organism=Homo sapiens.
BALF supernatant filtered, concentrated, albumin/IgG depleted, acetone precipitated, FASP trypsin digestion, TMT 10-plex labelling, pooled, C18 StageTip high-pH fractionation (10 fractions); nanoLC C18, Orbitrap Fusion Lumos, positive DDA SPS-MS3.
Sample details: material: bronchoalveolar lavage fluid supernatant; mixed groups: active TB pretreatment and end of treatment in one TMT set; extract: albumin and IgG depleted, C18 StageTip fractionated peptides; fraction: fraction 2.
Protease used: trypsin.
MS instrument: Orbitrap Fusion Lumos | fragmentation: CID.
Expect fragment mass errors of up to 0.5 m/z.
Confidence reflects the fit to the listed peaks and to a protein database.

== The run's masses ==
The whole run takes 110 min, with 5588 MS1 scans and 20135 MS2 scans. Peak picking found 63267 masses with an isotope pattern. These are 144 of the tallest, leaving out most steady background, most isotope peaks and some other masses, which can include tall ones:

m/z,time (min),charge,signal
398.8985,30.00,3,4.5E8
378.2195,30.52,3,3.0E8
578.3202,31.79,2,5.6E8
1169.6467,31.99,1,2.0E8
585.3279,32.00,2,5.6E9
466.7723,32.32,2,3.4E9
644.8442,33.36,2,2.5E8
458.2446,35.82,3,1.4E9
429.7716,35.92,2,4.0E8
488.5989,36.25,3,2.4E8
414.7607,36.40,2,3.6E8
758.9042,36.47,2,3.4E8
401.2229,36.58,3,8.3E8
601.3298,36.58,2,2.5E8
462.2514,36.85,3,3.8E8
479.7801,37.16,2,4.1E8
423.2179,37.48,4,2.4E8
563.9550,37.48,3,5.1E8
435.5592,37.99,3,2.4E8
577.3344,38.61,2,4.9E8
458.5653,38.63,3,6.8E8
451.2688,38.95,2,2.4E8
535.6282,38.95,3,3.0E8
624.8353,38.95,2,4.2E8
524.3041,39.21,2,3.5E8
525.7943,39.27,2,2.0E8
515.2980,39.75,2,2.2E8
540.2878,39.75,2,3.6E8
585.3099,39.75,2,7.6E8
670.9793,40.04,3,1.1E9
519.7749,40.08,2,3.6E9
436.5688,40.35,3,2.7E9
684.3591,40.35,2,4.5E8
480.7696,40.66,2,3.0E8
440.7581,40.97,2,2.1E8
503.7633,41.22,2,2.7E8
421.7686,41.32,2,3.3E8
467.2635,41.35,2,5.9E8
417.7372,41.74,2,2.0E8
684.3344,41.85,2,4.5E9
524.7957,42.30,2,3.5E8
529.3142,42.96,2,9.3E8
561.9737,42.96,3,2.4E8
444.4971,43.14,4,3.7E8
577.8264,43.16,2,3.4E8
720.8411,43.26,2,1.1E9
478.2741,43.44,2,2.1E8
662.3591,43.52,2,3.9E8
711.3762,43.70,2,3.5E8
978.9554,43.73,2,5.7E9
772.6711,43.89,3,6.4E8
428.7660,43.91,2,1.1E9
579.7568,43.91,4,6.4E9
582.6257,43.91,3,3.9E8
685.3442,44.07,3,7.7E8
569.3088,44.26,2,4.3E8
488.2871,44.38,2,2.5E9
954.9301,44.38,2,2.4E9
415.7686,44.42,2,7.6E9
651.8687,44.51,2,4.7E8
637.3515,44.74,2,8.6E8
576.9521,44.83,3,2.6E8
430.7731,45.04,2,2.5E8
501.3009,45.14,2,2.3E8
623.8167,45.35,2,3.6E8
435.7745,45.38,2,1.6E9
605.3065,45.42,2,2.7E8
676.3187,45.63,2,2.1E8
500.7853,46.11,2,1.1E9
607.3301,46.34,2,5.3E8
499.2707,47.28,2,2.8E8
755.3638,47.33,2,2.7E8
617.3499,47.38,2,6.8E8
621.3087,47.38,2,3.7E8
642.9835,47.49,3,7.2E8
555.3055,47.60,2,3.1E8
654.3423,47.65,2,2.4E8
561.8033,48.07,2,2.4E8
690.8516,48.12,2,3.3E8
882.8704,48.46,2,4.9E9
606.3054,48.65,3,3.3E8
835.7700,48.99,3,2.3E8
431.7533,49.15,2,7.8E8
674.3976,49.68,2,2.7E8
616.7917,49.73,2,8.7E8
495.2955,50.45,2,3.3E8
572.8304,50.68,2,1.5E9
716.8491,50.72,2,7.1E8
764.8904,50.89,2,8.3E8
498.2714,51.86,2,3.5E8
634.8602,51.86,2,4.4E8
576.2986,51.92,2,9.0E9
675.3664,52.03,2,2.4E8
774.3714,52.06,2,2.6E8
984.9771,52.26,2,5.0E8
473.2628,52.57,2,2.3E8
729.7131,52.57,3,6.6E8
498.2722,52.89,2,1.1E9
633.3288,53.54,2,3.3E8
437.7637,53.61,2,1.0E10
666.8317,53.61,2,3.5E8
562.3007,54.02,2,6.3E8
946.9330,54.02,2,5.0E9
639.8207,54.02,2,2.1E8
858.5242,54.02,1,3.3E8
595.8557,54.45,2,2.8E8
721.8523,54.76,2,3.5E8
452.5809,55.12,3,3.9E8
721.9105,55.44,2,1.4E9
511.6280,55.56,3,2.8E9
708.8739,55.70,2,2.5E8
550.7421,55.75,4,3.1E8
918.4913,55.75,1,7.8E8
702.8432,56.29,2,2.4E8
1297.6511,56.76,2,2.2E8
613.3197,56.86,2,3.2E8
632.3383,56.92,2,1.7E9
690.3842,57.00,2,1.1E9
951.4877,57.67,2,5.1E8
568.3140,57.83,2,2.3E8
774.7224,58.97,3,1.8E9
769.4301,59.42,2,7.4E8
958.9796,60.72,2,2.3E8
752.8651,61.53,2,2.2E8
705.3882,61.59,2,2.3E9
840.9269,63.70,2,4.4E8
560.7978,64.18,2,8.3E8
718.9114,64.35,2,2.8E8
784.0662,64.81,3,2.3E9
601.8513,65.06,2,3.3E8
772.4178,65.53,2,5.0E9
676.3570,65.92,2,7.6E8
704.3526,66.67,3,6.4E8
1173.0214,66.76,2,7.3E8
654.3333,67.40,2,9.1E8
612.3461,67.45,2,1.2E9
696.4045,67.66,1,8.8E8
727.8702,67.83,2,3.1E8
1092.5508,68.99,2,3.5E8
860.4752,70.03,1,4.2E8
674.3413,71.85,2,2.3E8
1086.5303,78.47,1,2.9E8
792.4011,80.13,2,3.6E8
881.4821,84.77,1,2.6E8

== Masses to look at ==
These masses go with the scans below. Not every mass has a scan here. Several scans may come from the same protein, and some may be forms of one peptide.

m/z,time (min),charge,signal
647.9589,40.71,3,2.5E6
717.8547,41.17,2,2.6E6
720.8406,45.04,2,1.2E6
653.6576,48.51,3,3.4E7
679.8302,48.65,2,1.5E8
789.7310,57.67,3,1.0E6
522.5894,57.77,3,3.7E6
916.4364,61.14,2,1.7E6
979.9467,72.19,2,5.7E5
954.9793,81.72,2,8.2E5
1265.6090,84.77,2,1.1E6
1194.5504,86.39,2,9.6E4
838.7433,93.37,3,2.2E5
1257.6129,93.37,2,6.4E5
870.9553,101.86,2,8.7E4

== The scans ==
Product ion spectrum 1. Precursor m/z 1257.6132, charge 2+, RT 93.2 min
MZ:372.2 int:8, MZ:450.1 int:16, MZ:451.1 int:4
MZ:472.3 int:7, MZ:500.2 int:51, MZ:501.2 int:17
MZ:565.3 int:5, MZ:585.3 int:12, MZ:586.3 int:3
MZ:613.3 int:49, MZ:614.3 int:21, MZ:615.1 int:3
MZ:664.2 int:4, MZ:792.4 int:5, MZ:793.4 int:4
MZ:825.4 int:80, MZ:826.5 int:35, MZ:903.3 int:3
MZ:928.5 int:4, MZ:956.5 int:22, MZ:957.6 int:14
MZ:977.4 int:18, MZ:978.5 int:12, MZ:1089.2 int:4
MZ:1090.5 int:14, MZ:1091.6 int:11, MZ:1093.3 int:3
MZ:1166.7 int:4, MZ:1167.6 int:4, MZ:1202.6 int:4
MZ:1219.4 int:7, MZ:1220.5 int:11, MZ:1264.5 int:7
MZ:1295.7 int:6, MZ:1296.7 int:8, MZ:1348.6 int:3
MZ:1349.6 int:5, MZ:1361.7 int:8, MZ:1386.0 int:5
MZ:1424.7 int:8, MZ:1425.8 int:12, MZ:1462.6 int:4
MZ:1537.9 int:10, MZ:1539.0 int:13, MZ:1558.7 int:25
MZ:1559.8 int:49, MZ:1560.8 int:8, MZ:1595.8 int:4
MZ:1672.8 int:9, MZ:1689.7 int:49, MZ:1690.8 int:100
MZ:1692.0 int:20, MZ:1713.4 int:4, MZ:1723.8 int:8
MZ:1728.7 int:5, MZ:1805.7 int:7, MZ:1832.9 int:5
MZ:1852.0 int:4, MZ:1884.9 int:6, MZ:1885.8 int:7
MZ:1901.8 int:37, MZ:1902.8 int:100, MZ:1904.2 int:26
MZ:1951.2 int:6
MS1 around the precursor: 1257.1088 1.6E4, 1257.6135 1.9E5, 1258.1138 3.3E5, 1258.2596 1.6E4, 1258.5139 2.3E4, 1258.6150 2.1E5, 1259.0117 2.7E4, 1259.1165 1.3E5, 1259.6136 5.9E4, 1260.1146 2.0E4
Identified fragments:
  450.1 y3 +C[Carbamidomethyl]DR
  565.3 y4 +D
  664.2 y5 +V
  792.4 y6 +Q
  977.4 y8 +GQ
  1090.5 y9 +L
  1219.4 y10 +E
  1348.6 y11 +E
  1558.7 y13 +PL
  1689.7 y14 +M
  1901.8 y16 +PD
  372.2 b2 +[TMT6plex]-AA
  500.2 b3 +Q
  613.3 b4 +L
  825.4 b6 +PD
  956.5 b7 +M
  1166.7 b9 +PL
  1295.7 b10 +E
  1424.7 b11 +E
  1537.9 b12 +L
  903.3 y7-NH3
  1202.6 y10-NH3
  1672.8 y14-NH3
  1884.9 y16-NH3
  1832.9 b15-H2O
  472.3 a3
  585.3 a4
  928.5 a7
  451.1 y3 13C
  501.2 b3 13C
  614.3 b4 13C
  826.5 b6 13C
  957.6 b7 13C
  978.5 y8 13C
  1091.6 y9 13C
  1885.8 y16-NH3 13C
Potential peptides:
#1 [TMT6plex]-AAQLPDMPLEELGQQVDC[Carbamidomethyl]DR (prob. 0.99)
Source protein: Mucin-5B (MUC5B, Q9HC84)

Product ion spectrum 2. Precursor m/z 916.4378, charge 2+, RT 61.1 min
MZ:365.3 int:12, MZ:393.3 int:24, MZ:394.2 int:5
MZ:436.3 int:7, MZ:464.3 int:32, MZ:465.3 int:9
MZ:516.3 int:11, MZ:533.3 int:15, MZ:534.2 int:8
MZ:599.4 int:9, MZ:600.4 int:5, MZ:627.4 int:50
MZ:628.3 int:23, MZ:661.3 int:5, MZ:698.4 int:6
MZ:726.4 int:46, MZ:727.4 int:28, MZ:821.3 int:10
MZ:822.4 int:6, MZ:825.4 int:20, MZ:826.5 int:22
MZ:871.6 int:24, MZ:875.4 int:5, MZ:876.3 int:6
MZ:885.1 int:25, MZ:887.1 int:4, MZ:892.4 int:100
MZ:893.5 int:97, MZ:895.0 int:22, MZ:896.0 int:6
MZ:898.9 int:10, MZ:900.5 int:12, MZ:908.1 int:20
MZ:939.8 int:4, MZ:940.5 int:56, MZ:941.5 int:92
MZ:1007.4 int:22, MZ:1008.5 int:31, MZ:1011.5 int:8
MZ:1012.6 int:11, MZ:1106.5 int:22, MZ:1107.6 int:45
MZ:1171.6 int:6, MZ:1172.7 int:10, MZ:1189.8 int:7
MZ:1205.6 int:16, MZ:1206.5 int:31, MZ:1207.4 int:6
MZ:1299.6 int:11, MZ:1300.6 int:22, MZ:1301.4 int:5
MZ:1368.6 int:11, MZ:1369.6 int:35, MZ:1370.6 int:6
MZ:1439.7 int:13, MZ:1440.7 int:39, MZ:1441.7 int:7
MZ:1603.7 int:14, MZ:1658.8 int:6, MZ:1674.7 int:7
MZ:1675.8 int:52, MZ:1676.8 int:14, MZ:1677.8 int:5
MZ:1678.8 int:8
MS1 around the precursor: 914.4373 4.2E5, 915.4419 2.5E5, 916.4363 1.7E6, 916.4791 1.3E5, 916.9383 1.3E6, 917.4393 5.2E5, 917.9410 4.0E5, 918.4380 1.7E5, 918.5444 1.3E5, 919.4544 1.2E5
Identified fragments:
  533.3 y4
  661.3 y5 +Q
  821.3 y6 +C[Carbamidomethyl]
  892.4 y7 +A
  1007.4 y8 +D
  1106.5 y9 +V
  1205.6 y10 +V
  1368.6 y11 +Y
  1439.7 y12 +A
  393.3 b1 +[TMT6plex]-Y
  464.3 b2 +A
  627.4 b3 +Y
  726.4 b4 +V
  825.4 b5 +V
  940.5 b6 +D
  1011.5 b7 +A
  1171.6 b8 +C[Carbamidomethyl]
  1299.6 b9 +Q
  516.3 y4-NH3
  875.4 y7-NH3
  365.3 a1
  599.4 a3
  698.4 a4
  394.2 b1 13C
  465.3 b2 13C
  628.3 b3 13C
  727.4 b4 13C
  822.4 y6 13C
Potential peptides:
#1 [TMT6plex]-YAYVVDAC[Carbamidomethyl]QPTC[Carbamidomethyl]R (prob. 0.99)
Source protein: Mucin-5B (MUC5B, Q9HC84)

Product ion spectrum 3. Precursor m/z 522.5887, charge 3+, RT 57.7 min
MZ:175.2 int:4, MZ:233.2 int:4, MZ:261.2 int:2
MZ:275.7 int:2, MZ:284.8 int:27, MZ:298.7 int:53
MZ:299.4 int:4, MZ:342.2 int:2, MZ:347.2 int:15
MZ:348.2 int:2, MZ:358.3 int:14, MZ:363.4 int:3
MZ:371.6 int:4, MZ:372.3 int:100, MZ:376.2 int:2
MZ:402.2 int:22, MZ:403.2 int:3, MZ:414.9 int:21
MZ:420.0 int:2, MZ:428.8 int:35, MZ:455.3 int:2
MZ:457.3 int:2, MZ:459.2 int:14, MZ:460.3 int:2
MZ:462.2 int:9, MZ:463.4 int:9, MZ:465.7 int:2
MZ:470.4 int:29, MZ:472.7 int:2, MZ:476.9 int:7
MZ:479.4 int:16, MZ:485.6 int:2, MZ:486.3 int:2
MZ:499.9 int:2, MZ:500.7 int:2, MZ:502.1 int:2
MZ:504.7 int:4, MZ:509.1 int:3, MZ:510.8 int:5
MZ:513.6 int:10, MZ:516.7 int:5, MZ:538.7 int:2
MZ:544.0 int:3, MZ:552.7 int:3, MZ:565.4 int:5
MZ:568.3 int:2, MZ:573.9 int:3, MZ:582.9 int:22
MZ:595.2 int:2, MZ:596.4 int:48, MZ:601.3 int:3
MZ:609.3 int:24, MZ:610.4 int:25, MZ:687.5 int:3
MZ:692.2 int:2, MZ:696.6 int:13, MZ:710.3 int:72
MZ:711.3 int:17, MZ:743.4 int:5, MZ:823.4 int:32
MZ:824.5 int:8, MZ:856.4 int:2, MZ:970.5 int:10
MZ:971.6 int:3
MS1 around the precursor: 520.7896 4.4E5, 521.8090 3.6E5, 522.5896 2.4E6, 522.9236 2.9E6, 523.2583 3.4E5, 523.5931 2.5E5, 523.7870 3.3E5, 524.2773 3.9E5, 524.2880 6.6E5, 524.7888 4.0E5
Identified fragments:
  175.2 y1 +R
  347.2 y3 +GD
  462.2 y4 +D
  609.3 y5 +F
  710.3 y6 +T
  823.4 y7 +I
  970.5 y8 +F
  582.9 y10++ +GH
  402.2 b2 +[TMT6plex]-GD
  459.2 b3 +G
  596.4 b4 +H
  298.7 b4++
  743.4 b5 +F
  372.3 b5++
  856.4 b6 +I
  428.8 b6++
  479.4 b7++ +T
  610.4 b9++ +FD
  696.6 b11++ +GD
  476.9 y8-H2O++
  573.9 y10-H2O++
  470.4 b7-H2O++
  601.3 b9-H2O++
  687.5 b11-H2O++
  568.3 a4
  460.3 b3 13C
  711.3 y6 13C
  824.5 y7 13C
  971.6 y8 13C
Potential peptides:
#1 [TMT6plex]-GDGHFITFDGDR (prob. 0.99)
Source protein: Mucin-5B (MUC5B, Q9HC84)

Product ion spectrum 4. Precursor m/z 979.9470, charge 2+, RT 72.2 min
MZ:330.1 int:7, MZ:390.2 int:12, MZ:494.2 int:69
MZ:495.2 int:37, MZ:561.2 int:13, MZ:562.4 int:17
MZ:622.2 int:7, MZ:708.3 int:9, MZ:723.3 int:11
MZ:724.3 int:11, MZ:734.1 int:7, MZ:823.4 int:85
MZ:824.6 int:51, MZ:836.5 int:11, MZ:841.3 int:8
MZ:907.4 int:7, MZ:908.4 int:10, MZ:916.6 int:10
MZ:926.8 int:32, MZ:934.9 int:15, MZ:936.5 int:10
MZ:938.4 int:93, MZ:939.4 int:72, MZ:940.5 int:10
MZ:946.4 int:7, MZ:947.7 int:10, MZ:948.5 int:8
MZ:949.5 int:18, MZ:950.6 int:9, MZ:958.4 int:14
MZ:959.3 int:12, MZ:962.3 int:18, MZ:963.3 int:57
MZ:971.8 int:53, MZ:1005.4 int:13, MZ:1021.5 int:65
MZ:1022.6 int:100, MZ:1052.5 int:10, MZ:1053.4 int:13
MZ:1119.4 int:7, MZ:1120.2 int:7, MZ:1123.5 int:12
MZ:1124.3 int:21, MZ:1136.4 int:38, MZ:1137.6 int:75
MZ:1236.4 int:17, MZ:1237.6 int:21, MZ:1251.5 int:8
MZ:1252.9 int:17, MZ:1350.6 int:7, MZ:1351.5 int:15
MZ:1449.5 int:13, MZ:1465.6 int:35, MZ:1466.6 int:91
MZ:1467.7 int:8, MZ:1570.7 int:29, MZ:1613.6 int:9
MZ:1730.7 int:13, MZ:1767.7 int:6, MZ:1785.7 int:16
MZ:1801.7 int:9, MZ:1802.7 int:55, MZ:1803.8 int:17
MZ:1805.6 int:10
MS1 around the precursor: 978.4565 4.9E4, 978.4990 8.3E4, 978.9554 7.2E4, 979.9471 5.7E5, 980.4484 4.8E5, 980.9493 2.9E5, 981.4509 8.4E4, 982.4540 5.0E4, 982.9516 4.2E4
Identified fragments:
  494.2 y4
  723.3 y6 +ND
  836.5 y7 +I
  907.4 y8 +A
  1021.5 y9 +N
  1136.4 y10 +D
  1251.5 y11 +D
  390.2 b1 +[TMT6plex]-C[Carbamidomethyl]
  561.2 b3 +GN
  708.3 b4 +F
  823.4 b5 +D
  938.4 b6 +D
  1052.5 b7 +N
  1123.5 b8 +A
  1236.4 b9 +I
  1350.6 b10 +N
  1465.6 b11 +D
  330.1 y3-NH3
  1119.4 y10-NH3
  1767.7 b14-NH3
  971.8 prec-NH3++
  824.6 b5 13C
Potential peptides:
#1 [TMT6plex]-C[Carbamidomethyl]GNFDDNAINDFATR (prob. 0.99)
Source protein: Mucin-5B (MUC5B, Q9HC84)

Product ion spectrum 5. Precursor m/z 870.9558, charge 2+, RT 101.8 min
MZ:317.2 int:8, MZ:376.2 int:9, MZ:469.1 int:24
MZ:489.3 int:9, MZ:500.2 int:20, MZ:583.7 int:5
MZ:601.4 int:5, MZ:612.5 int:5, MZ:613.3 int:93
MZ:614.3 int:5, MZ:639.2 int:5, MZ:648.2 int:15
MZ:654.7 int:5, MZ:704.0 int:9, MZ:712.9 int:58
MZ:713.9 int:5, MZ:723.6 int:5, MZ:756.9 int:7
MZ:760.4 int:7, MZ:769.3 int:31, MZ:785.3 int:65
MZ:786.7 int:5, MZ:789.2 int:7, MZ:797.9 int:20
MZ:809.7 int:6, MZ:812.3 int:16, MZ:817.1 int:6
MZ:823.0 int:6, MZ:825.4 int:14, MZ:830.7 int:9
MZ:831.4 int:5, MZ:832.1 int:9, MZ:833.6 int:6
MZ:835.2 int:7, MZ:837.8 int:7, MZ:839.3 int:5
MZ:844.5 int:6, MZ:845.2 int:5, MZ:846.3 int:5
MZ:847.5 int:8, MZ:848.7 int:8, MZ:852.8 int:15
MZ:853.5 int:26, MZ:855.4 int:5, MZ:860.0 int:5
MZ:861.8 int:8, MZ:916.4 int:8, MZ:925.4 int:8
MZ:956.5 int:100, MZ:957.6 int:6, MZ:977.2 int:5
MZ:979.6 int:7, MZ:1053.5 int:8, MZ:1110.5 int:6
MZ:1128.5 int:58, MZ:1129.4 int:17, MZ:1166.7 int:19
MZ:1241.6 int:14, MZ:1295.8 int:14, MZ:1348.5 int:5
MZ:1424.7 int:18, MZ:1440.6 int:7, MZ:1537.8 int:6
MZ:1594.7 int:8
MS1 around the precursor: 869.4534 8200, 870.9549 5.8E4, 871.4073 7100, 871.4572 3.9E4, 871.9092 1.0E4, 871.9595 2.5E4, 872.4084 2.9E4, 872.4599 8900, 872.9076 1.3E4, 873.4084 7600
Compared with scan 1, the neutral mass is about 773.31 Da lighter. Recurring here: that scan's b3, b4, b6, b7, b9, b10, b11 and b12. Moved by the same mass: scan 1's y9 to 317.2 (y3 here), y13 to 785.3 (y7 here), y14 to 916.4 (y8 here), y16 to 1128.5 (y10 here).
Identified fragments:
  317.2 y3 +LGQ
  785.3 y7
  916.4 y8 +M
  1128.5 y10 +PD
  1241.6 y11 +L
  1440.6 y13 +AQ
  500.2 b3 +[TMT6plex]-AAQ
  613.3 b4 +L
  825.4 b6 +PD
  956.5 b7 +M
  1053.5 b8 +P
  1166.7 b9 +L
  1295.8 b10 +E
  1424.7 b11 +E
  1537.8 b12 +L
  1594.7 b13 +G
  1110.5 y10-H2O
  861.8 prec-H2O++
  614.3 b4 13C
  957.6 b7 13C
  1129.4 y10 13C
Potential peptides:
#1 [TMT6plex]-AAQLPDMPLEELGQ (prob. 0.99)
Source protein: Mucin-5B (MUC5B, Q9HC84)

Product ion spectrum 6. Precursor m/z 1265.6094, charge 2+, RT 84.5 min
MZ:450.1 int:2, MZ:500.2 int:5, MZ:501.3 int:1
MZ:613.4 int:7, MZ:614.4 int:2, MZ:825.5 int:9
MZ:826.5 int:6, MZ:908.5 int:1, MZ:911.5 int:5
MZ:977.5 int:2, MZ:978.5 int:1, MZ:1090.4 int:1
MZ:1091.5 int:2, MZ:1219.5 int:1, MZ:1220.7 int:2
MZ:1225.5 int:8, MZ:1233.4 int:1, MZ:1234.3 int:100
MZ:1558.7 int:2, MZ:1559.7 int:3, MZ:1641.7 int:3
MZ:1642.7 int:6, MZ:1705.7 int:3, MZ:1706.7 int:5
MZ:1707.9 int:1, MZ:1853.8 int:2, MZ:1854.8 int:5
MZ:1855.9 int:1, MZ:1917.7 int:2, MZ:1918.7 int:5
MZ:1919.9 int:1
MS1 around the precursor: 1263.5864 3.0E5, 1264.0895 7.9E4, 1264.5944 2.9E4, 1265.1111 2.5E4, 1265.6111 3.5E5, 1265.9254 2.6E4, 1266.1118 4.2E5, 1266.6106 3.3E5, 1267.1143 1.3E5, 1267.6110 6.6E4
Against scan 1, the neutral mass is about 15.99 Da heavier. Recurring here: scan 1's b3, b4, b6, y3, y9, y10 and y13. Moved by the same mass: scan 1's y14 to 1705.7.
Identified fragments:
  450.1 y3 +C[Carbamidomethyl]DR
  1090.4 y9
  1219.5 y10 +E
  1558.7 y13 +PLE
  1705.7 y14 +M[Oxidation]
  500.2 b3 +[TMT6plex]-AAQ
  613.4 b4 +L
  825.5 b6 +PD
  501.3 b3 13C
  614.4 b4 13C
  826.5 b6 13C
Potential peptides:
#1 [TMT6plex]-AAQLPDM[Oxidation]PLEELGQQVDC[Carbamidomethyl]DR (prob. 0.90)
Source protein: Mucin-5B (MUC5B, Q9HC84)

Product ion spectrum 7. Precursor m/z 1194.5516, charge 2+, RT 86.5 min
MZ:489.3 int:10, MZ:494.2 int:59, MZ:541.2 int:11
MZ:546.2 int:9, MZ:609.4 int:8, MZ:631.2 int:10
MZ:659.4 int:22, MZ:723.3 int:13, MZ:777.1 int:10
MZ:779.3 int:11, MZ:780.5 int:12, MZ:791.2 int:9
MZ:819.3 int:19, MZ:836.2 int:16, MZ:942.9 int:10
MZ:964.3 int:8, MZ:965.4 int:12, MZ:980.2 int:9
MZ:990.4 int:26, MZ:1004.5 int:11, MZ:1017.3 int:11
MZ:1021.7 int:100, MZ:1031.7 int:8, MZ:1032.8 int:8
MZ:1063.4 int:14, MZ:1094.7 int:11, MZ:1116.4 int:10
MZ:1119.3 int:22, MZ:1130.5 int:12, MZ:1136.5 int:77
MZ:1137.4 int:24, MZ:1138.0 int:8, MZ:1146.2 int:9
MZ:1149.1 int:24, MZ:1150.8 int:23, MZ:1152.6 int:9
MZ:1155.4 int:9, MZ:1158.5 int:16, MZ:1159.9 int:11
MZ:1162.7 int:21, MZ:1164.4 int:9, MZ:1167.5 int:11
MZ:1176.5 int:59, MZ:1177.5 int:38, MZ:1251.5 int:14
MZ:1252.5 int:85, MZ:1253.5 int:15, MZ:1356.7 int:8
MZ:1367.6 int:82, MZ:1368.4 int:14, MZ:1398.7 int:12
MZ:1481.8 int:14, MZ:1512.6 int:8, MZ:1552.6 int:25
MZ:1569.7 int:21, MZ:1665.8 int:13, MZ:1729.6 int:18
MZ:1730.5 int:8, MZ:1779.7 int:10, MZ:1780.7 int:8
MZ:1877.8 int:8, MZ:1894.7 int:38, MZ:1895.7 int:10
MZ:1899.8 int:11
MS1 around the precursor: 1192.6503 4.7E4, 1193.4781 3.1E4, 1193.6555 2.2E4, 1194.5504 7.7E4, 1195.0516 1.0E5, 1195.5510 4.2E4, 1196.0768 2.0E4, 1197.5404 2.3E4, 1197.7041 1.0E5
Relative to scan 4, the neutral mass is about 429.21 Da heavier. The peaks in common include scan 4's y4, y6, y7, y10 and y11. Moved by the same mass: scan 4's b1 to 819.3 (b5 here), b3 to 990.4 (b7 here), b5 to 1252.5 (b9 here), b6 to 1367.6 (b10 here), b8 to 1552.6 (b12 here).
Identified fragments:
  494.2 y4
  609.4 y5 +D
  723.3 y6 +N
  836.2 y7 +I
  1136.5 y10 +DNA
  1251.5 y11 +D
  1398.7 y12 +F
  1512.6 y13 +N
  1569.7 y14 +G
  1729.6 y15 +C[Carbamidomethyl]
  1899.8 y17 +GL
  489.3 b2 +[TMT6plex]-VC[Carbamidomethyl]
  546.2 b3 +G
  659.4 b4 +L
  819.3 b5 +C[Carbamidomethyl]
  990.4 b7 +GN
  1252.5 b9 +FD
  1367.6 b10 +D
  1552.6 b12 +NA
  1665.8 b13 +I
  1779.7 b14 +N
  1894.7 b15 +D
  1004.5 y9-NH3
  1877.8 b15-NH3
  631.2 a4
  1021.7 y9 or y18-H2O++
  1137.4 y10 13C
  1253.5 b9 13C
  1730.5 y15 13C
  1780.7 b14 13C
  1895.7 b15 13C
Potential peptides:
#1 [TMT6plex]-VC[Carbamidomethyl]GLC[Carbamidomethyl]GNFDDNAINDFATR (prob. 0.99)
Source protein: Mucin-5B (MUC5B, Q9HC84)

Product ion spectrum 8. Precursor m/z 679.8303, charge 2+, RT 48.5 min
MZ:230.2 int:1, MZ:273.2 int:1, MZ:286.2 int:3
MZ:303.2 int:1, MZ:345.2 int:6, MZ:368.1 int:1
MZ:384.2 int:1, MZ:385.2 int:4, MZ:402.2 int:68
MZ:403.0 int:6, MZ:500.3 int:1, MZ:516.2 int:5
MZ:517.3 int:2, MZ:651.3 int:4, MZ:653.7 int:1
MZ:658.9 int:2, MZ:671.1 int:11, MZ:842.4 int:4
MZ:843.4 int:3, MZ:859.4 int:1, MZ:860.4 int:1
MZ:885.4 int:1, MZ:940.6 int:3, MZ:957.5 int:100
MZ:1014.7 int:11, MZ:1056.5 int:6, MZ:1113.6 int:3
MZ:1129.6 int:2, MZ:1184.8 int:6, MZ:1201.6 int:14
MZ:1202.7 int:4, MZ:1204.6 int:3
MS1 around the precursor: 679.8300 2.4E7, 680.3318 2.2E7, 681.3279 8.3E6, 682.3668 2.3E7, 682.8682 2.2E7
Identified fragments:
  303.2 y3 +GAR
  957.5 y8
  1014.7 y9 +G
  345.2 b1 +[TMT6plex]-D
  516.2 b3 +GN
  842.4 b5 +YY
  1056.5 b7 +DV
  1113.6 b8 +G
  286.2 y3-NH3
  500.3 y5-NH3
  651.3 a4
  402.2 y4 or b2
  671.1 prec-H2O++
Potential peptides:
#1 [TMT6plex]-DGNYYDVGAR (prob. 0.99)
Source protein: Mucin-5B (MUC5B, Q9HC84)

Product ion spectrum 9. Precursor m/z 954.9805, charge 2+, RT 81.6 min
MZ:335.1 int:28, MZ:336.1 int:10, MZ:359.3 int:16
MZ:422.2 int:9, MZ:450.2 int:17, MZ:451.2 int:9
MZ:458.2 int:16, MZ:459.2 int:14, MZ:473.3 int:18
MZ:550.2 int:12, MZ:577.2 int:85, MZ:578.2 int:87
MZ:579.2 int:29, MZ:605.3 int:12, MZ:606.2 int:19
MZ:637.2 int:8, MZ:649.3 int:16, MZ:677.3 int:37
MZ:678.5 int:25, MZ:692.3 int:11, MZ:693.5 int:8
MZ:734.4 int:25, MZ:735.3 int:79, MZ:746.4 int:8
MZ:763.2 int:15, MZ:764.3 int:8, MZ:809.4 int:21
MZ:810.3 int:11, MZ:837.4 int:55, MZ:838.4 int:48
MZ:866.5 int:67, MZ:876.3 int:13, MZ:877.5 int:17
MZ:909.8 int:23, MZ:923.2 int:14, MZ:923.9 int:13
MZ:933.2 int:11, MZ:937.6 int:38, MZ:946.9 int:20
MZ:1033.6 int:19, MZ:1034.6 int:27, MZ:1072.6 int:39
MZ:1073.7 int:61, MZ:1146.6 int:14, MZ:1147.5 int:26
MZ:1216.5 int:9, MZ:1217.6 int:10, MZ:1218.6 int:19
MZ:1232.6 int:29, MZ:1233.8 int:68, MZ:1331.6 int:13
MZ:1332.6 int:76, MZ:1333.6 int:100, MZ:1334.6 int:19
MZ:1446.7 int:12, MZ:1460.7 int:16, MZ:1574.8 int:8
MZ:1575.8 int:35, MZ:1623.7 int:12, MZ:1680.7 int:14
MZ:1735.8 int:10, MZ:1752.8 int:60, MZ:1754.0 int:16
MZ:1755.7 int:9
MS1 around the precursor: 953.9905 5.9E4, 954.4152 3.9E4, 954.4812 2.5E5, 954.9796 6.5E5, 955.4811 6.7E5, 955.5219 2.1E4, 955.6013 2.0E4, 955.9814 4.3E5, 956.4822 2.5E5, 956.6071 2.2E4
Identified fragments:
  335.1 y2 +C[Carbamidomethyl]R
  577.2 y4 +IE
  692.3 y5 +D
  763.2 y6 +A
  876.3 y7 +L
  1072.6 y9 +PV
  1232.6 y10 +C[Carbamidomethyl]
  1331.6 y11 +V
  450.2 b2 +[TMT6plex]-GY
  578.2 b3 +Q
  677.3 b4 +V
  837.4 b5 +C[Carbamidomethyl]
  1033.6 b7 +PV
  1146.6 b8 +L
  1217.6 b9 +A
  1332.6 b10 +D
  1574.8 b12 +IE
  422.2 a2
  550.2 a3
  649.3 a4
  809.4 a5
  579.2 b3 13C
  764.3 y6 13C
Potential peptides:
#1 [TMT6plex]-GYQVC[Carbamidomethyl]PVLADIEC[Carbamidomethyl]R (prob. 0.99)
Source protein: Mucin-5B (MUC5B, Q9HC84)

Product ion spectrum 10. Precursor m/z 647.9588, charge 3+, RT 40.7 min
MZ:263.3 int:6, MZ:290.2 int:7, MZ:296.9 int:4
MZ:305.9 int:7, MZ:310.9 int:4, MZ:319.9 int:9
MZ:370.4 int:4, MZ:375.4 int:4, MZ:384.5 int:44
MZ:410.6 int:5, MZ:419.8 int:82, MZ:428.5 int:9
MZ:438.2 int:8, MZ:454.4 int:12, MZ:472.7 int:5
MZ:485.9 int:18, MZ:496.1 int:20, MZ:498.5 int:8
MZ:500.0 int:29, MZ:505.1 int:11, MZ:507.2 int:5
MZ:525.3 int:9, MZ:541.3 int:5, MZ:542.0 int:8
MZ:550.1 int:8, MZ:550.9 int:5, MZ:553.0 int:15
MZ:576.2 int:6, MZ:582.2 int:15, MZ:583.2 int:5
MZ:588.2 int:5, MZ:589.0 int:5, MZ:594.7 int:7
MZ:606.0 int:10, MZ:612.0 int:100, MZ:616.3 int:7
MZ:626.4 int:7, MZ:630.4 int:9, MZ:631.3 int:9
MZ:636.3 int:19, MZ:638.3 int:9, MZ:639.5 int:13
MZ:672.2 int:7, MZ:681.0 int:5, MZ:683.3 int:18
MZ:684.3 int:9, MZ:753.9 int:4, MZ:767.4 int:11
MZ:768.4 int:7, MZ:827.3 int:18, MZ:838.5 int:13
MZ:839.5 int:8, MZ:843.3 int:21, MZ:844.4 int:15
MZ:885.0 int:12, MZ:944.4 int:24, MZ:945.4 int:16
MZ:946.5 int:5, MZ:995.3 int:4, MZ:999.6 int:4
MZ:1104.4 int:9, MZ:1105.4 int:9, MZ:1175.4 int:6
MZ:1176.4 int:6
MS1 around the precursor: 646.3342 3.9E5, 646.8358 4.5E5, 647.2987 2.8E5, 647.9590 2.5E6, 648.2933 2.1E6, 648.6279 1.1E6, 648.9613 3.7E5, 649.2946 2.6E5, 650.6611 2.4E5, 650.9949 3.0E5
Identified fragments:
  290.2 y2 +DR
  582.2 y4 +YE
  683.3 y5 +T
  843.3 y6 +C[Carbamidomethyl]
  944.4 y7 +T
  472.7 y7++
  1104.4 y8 +C[Carbamidomethyl]
  553.0 y8++
  1175.4 y9 +A
  588.2 y9++
  438.2 b2 +[TMT6plex]-AH
  525.3 b3 +S
  263.3 b3++
  638.3 b4 +L
  319.9 b4++
  767.4 b5 +E
  384.5 b5++
  838.5 b6 +A
  419.8 b6++
  500.0 b7++ +C[Carbamidomethyl]
  550.1 b8++ +T
  630.4 b9++ +C[Carbamidomethyl]
  681.0 b10++ +T
  827.3 b12++ +YE
  507.2 b3-H2O
  541.3 b8-H2O++
  583.2 y4 13C
  684.3 y5 13C
  768.4 b5 13C
  839.5 b6 13C
  844.4 y6 13C
  945.4 y7 13C
Potential peptides:
#1 [TMT6plex]-AHSLEAC[Carbamidomethyl]TC[Carbamidomethyl]TYEDR (prob. 0.99)
Source protein: Mucin-5B (MUC5B, Q9HC84)

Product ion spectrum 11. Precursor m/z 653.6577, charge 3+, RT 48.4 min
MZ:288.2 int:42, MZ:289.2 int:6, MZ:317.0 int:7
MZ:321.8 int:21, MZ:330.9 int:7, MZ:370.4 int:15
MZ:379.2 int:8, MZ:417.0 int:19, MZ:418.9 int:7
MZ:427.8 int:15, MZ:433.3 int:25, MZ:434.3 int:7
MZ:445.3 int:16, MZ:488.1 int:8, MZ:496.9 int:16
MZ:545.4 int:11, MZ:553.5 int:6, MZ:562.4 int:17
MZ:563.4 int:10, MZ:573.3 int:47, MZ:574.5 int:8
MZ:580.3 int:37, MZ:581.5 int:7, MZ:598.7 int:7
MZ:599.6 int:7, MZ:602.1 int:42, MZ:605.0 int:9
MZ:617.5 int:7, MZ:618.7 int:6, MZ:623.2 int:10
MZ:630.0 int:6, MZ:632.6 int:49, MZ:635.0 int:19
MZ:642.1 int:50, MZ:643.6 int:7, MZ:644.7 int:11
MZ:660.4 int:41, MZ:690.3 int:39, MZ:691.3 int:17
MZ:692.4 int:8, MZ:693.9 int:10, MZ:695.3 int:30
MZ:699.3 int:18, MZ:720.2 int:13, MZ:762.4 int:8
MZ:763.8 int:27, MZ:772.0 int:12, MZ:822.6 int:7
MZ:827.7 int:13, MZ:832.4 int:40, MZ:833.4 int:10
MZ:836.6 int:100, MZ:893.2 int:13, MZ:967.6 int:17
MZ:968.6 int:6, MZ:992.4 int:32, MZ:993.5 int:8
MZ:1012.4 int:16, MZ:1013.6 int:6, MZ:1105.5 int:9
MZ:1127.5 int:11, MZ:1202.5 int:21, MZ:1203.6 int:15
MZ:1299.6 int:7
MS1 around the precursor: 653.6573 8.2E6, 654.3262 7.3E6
Identified fragments:
  288.2 y2 +LR
  580.3 y4 +YE
  695.3 y5 +D
  832.4 y6 +H
  417.0 y6++
  992.4 y7 +C[Carbamidomethyl]
  496.9 y7++
  1105.5 y8 +L
  553.5 y8++
  1202.5 y9 +P
  602.1 y9++
  1299.6 y10 +P
  693.9 y11++ +S
  445.3 b2 +[TMT6plex]-SQ
  573.3 b3 +Q
  660.4 b4 +S
  379.2 b5++ +P
  967.6 b7 +PL
  1127.5 b8 +C[Carbamidomethyl]
  632.6 b9++ +H
  690.3 b10++ +D
  772.0 b11++ +Y
  836.6 b12++ +E
  893.2 b13++ +L
  562.4 y4-H2O
  545.4 a3
  574.5 b3 13C
  581.5 y4 13C
  833.4 y6 13C
  968.6 b7 13C
  993.5 y7 13C
  1203.6 y9 13C
Potential peptides:
#1 [TMT6plex]-SQQSPPLC[Carbamidomethyl]HDYELR (prob. 0.99)
Source protein: Mucin-5B (MUC5B, Q9HC84)

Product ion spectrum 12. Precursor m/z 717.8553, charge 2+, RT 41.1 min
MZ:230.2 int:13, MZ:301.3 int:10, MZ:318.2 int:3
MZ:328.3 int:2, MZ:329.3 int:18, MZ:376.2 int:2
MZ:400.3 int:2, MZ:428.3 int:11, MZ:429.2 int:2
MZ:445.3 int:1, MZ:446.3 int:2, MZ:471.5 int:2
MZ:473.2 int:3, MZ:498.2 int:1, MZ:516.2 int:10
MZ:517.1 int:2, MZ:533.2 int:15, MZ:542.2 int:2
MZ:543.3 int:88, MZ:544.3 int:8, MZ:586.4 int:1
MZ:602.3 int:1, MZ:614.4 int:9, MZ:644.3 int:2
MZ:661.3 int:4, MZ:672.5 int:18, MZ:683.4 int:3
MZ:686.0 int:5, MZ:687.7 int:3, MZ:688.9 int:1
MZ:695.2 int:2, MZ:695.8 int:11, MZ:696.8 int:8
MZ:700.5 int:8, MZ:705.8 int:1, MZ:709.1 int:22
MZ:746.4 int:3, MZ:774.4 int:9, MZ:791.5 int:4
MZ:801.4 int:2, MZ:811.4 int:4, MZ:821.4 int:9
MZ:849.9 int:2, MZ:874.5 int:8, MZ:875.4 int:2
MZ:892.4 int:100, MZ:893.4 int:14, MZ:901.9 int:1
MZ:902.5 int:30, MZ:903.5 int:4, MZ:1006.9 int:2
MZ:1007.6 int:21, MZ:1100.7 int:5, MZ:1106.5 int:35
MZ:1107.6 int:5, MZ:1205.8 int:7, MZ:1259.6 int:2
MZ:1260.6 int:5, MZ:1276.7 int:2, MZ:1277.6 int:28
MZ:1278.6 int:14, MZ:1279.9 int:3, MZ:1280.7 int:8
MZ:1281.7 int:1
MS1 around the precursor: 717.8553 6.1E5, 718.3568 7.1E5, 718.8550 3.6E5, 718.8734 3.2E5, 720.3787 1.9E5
Against scan 2, this peptide measures about 397.16 Da lighter. Recurring here: that scan's y4, y5, y6, y7, y8 and y9. Shifted by that mass: that scan's b4 to 329.3 (b1 here), b5 to 428.3 (b2 here), b6 to 543.3 (b3 here), b7 to 614.4 (b4 here), b8 to 774.4 (b5 here).
Identified fragments:
  533.2 y4
  661.3 y5 +Q
  821.4 y6 +C[Carbamidomethyl]
  892.4 y7 +A
  1007.6 y8 +D
  1106.5 y9 +V
  329.3 b1 +[TMT6plex]-V
  428.3 b2 +V
  543.3 b3 +D
  614.4 b4 +A
  774.4 b5 +C[Carbamidomethyl]
  902.5 b6 +Q
  1100.7 b8 +PT
  1260.6 b9 +C[Carbamidomethyl]
  318.2 y2-NH3
  516.2 y4-NH3
  644.3 y5-NH3
  301.3 a1
  400.3 a2
  746.4 a5
  709.1 prec-H2O++
  429.2 b2 13C
  517.1 y4-NH3 13C
  544.3 b3 13C
  893.4 y7 13C
  903.5 b6 13C
  1107.6 y9 13C
Potential peptides:
#1 [TMT6plex]-VVDAC[Carbamidomethyl]QPTC[Carbamidomethyl]R (prob. 0.99)
Source protein: Mucin-5B (MUC5B, Q9HC84)

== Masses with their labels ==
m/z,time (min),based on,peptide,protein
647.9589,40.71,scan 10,[TMT6plex]-AHSLEAC[Carbamidomethyl]TC[Carbamidomethyl]TYEDR,MUC5B
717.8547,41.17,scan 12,[TMT6plex]-VVDAC[Carbamidomethyl]QPTC[Carbamidomethyl]R,MUC5B
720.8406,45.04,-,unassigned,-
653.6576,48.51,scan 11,[TMT6plex]-SQQSPPLC[Carbamidomethyl]HDYELR,MUC5B
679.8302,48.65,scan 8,[TMT6plex]-DGNYYDVGAR,MUC5B
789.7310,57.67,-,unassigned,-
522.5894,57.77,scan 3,[TMT6plex]-GDGHFITFDGDR,MUC5B
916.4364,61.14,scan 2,[TMT6plex]-YAYVVDAC[Carbamidomethyl]QPTC[Carbamidomethyl]R,MUC5B
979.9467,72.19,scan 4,[TMT6plex]-C[Carbamidomethyl]GNFDDNAINDFATR,MUC5B
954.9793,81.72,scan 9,[TMT6plex]-GYQVC[Carbamidomethyl]PVLADIEC[Carbamidomethyl]R,MUC5B
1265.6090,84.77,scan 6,[TMT6plex]-AAQLPDM[Oxidation]PLEELGQQVDC[Carbamidomethyl]DR,MUC5B
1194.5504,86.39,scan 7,[TMT6plex]-VC[Carbamidomethyl]GLC[Carbamidomethyl]GNFDDNAINDFATR,MUC5B
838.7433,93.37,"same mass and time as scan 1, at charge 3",[TMT6plex]-AAQLPDMPLEELGQQVDC[Carbamidomethyl]DR,MUC5B
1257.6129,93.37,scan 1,[TMT6plex]-AAQLPDMPLEELGQQVDC[Carbamidomethyl]DR,MUC5B
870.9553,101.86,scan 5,[TMT6plex]-AAQLPDMPLEELGQ,MUC5B

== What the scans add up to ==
- Scans 1, 2, 3, 4, 5, 6, 7, 8, 9, 10, 11 and 12: 11 peptides of Mucin-5B (MUC5B, Q9HC84). These scans cover residues 701-713, 899-910, 1022-1040, 1224-1233, 1253-1266, 1368-1401 and 1410-1423 of its 5762 residues.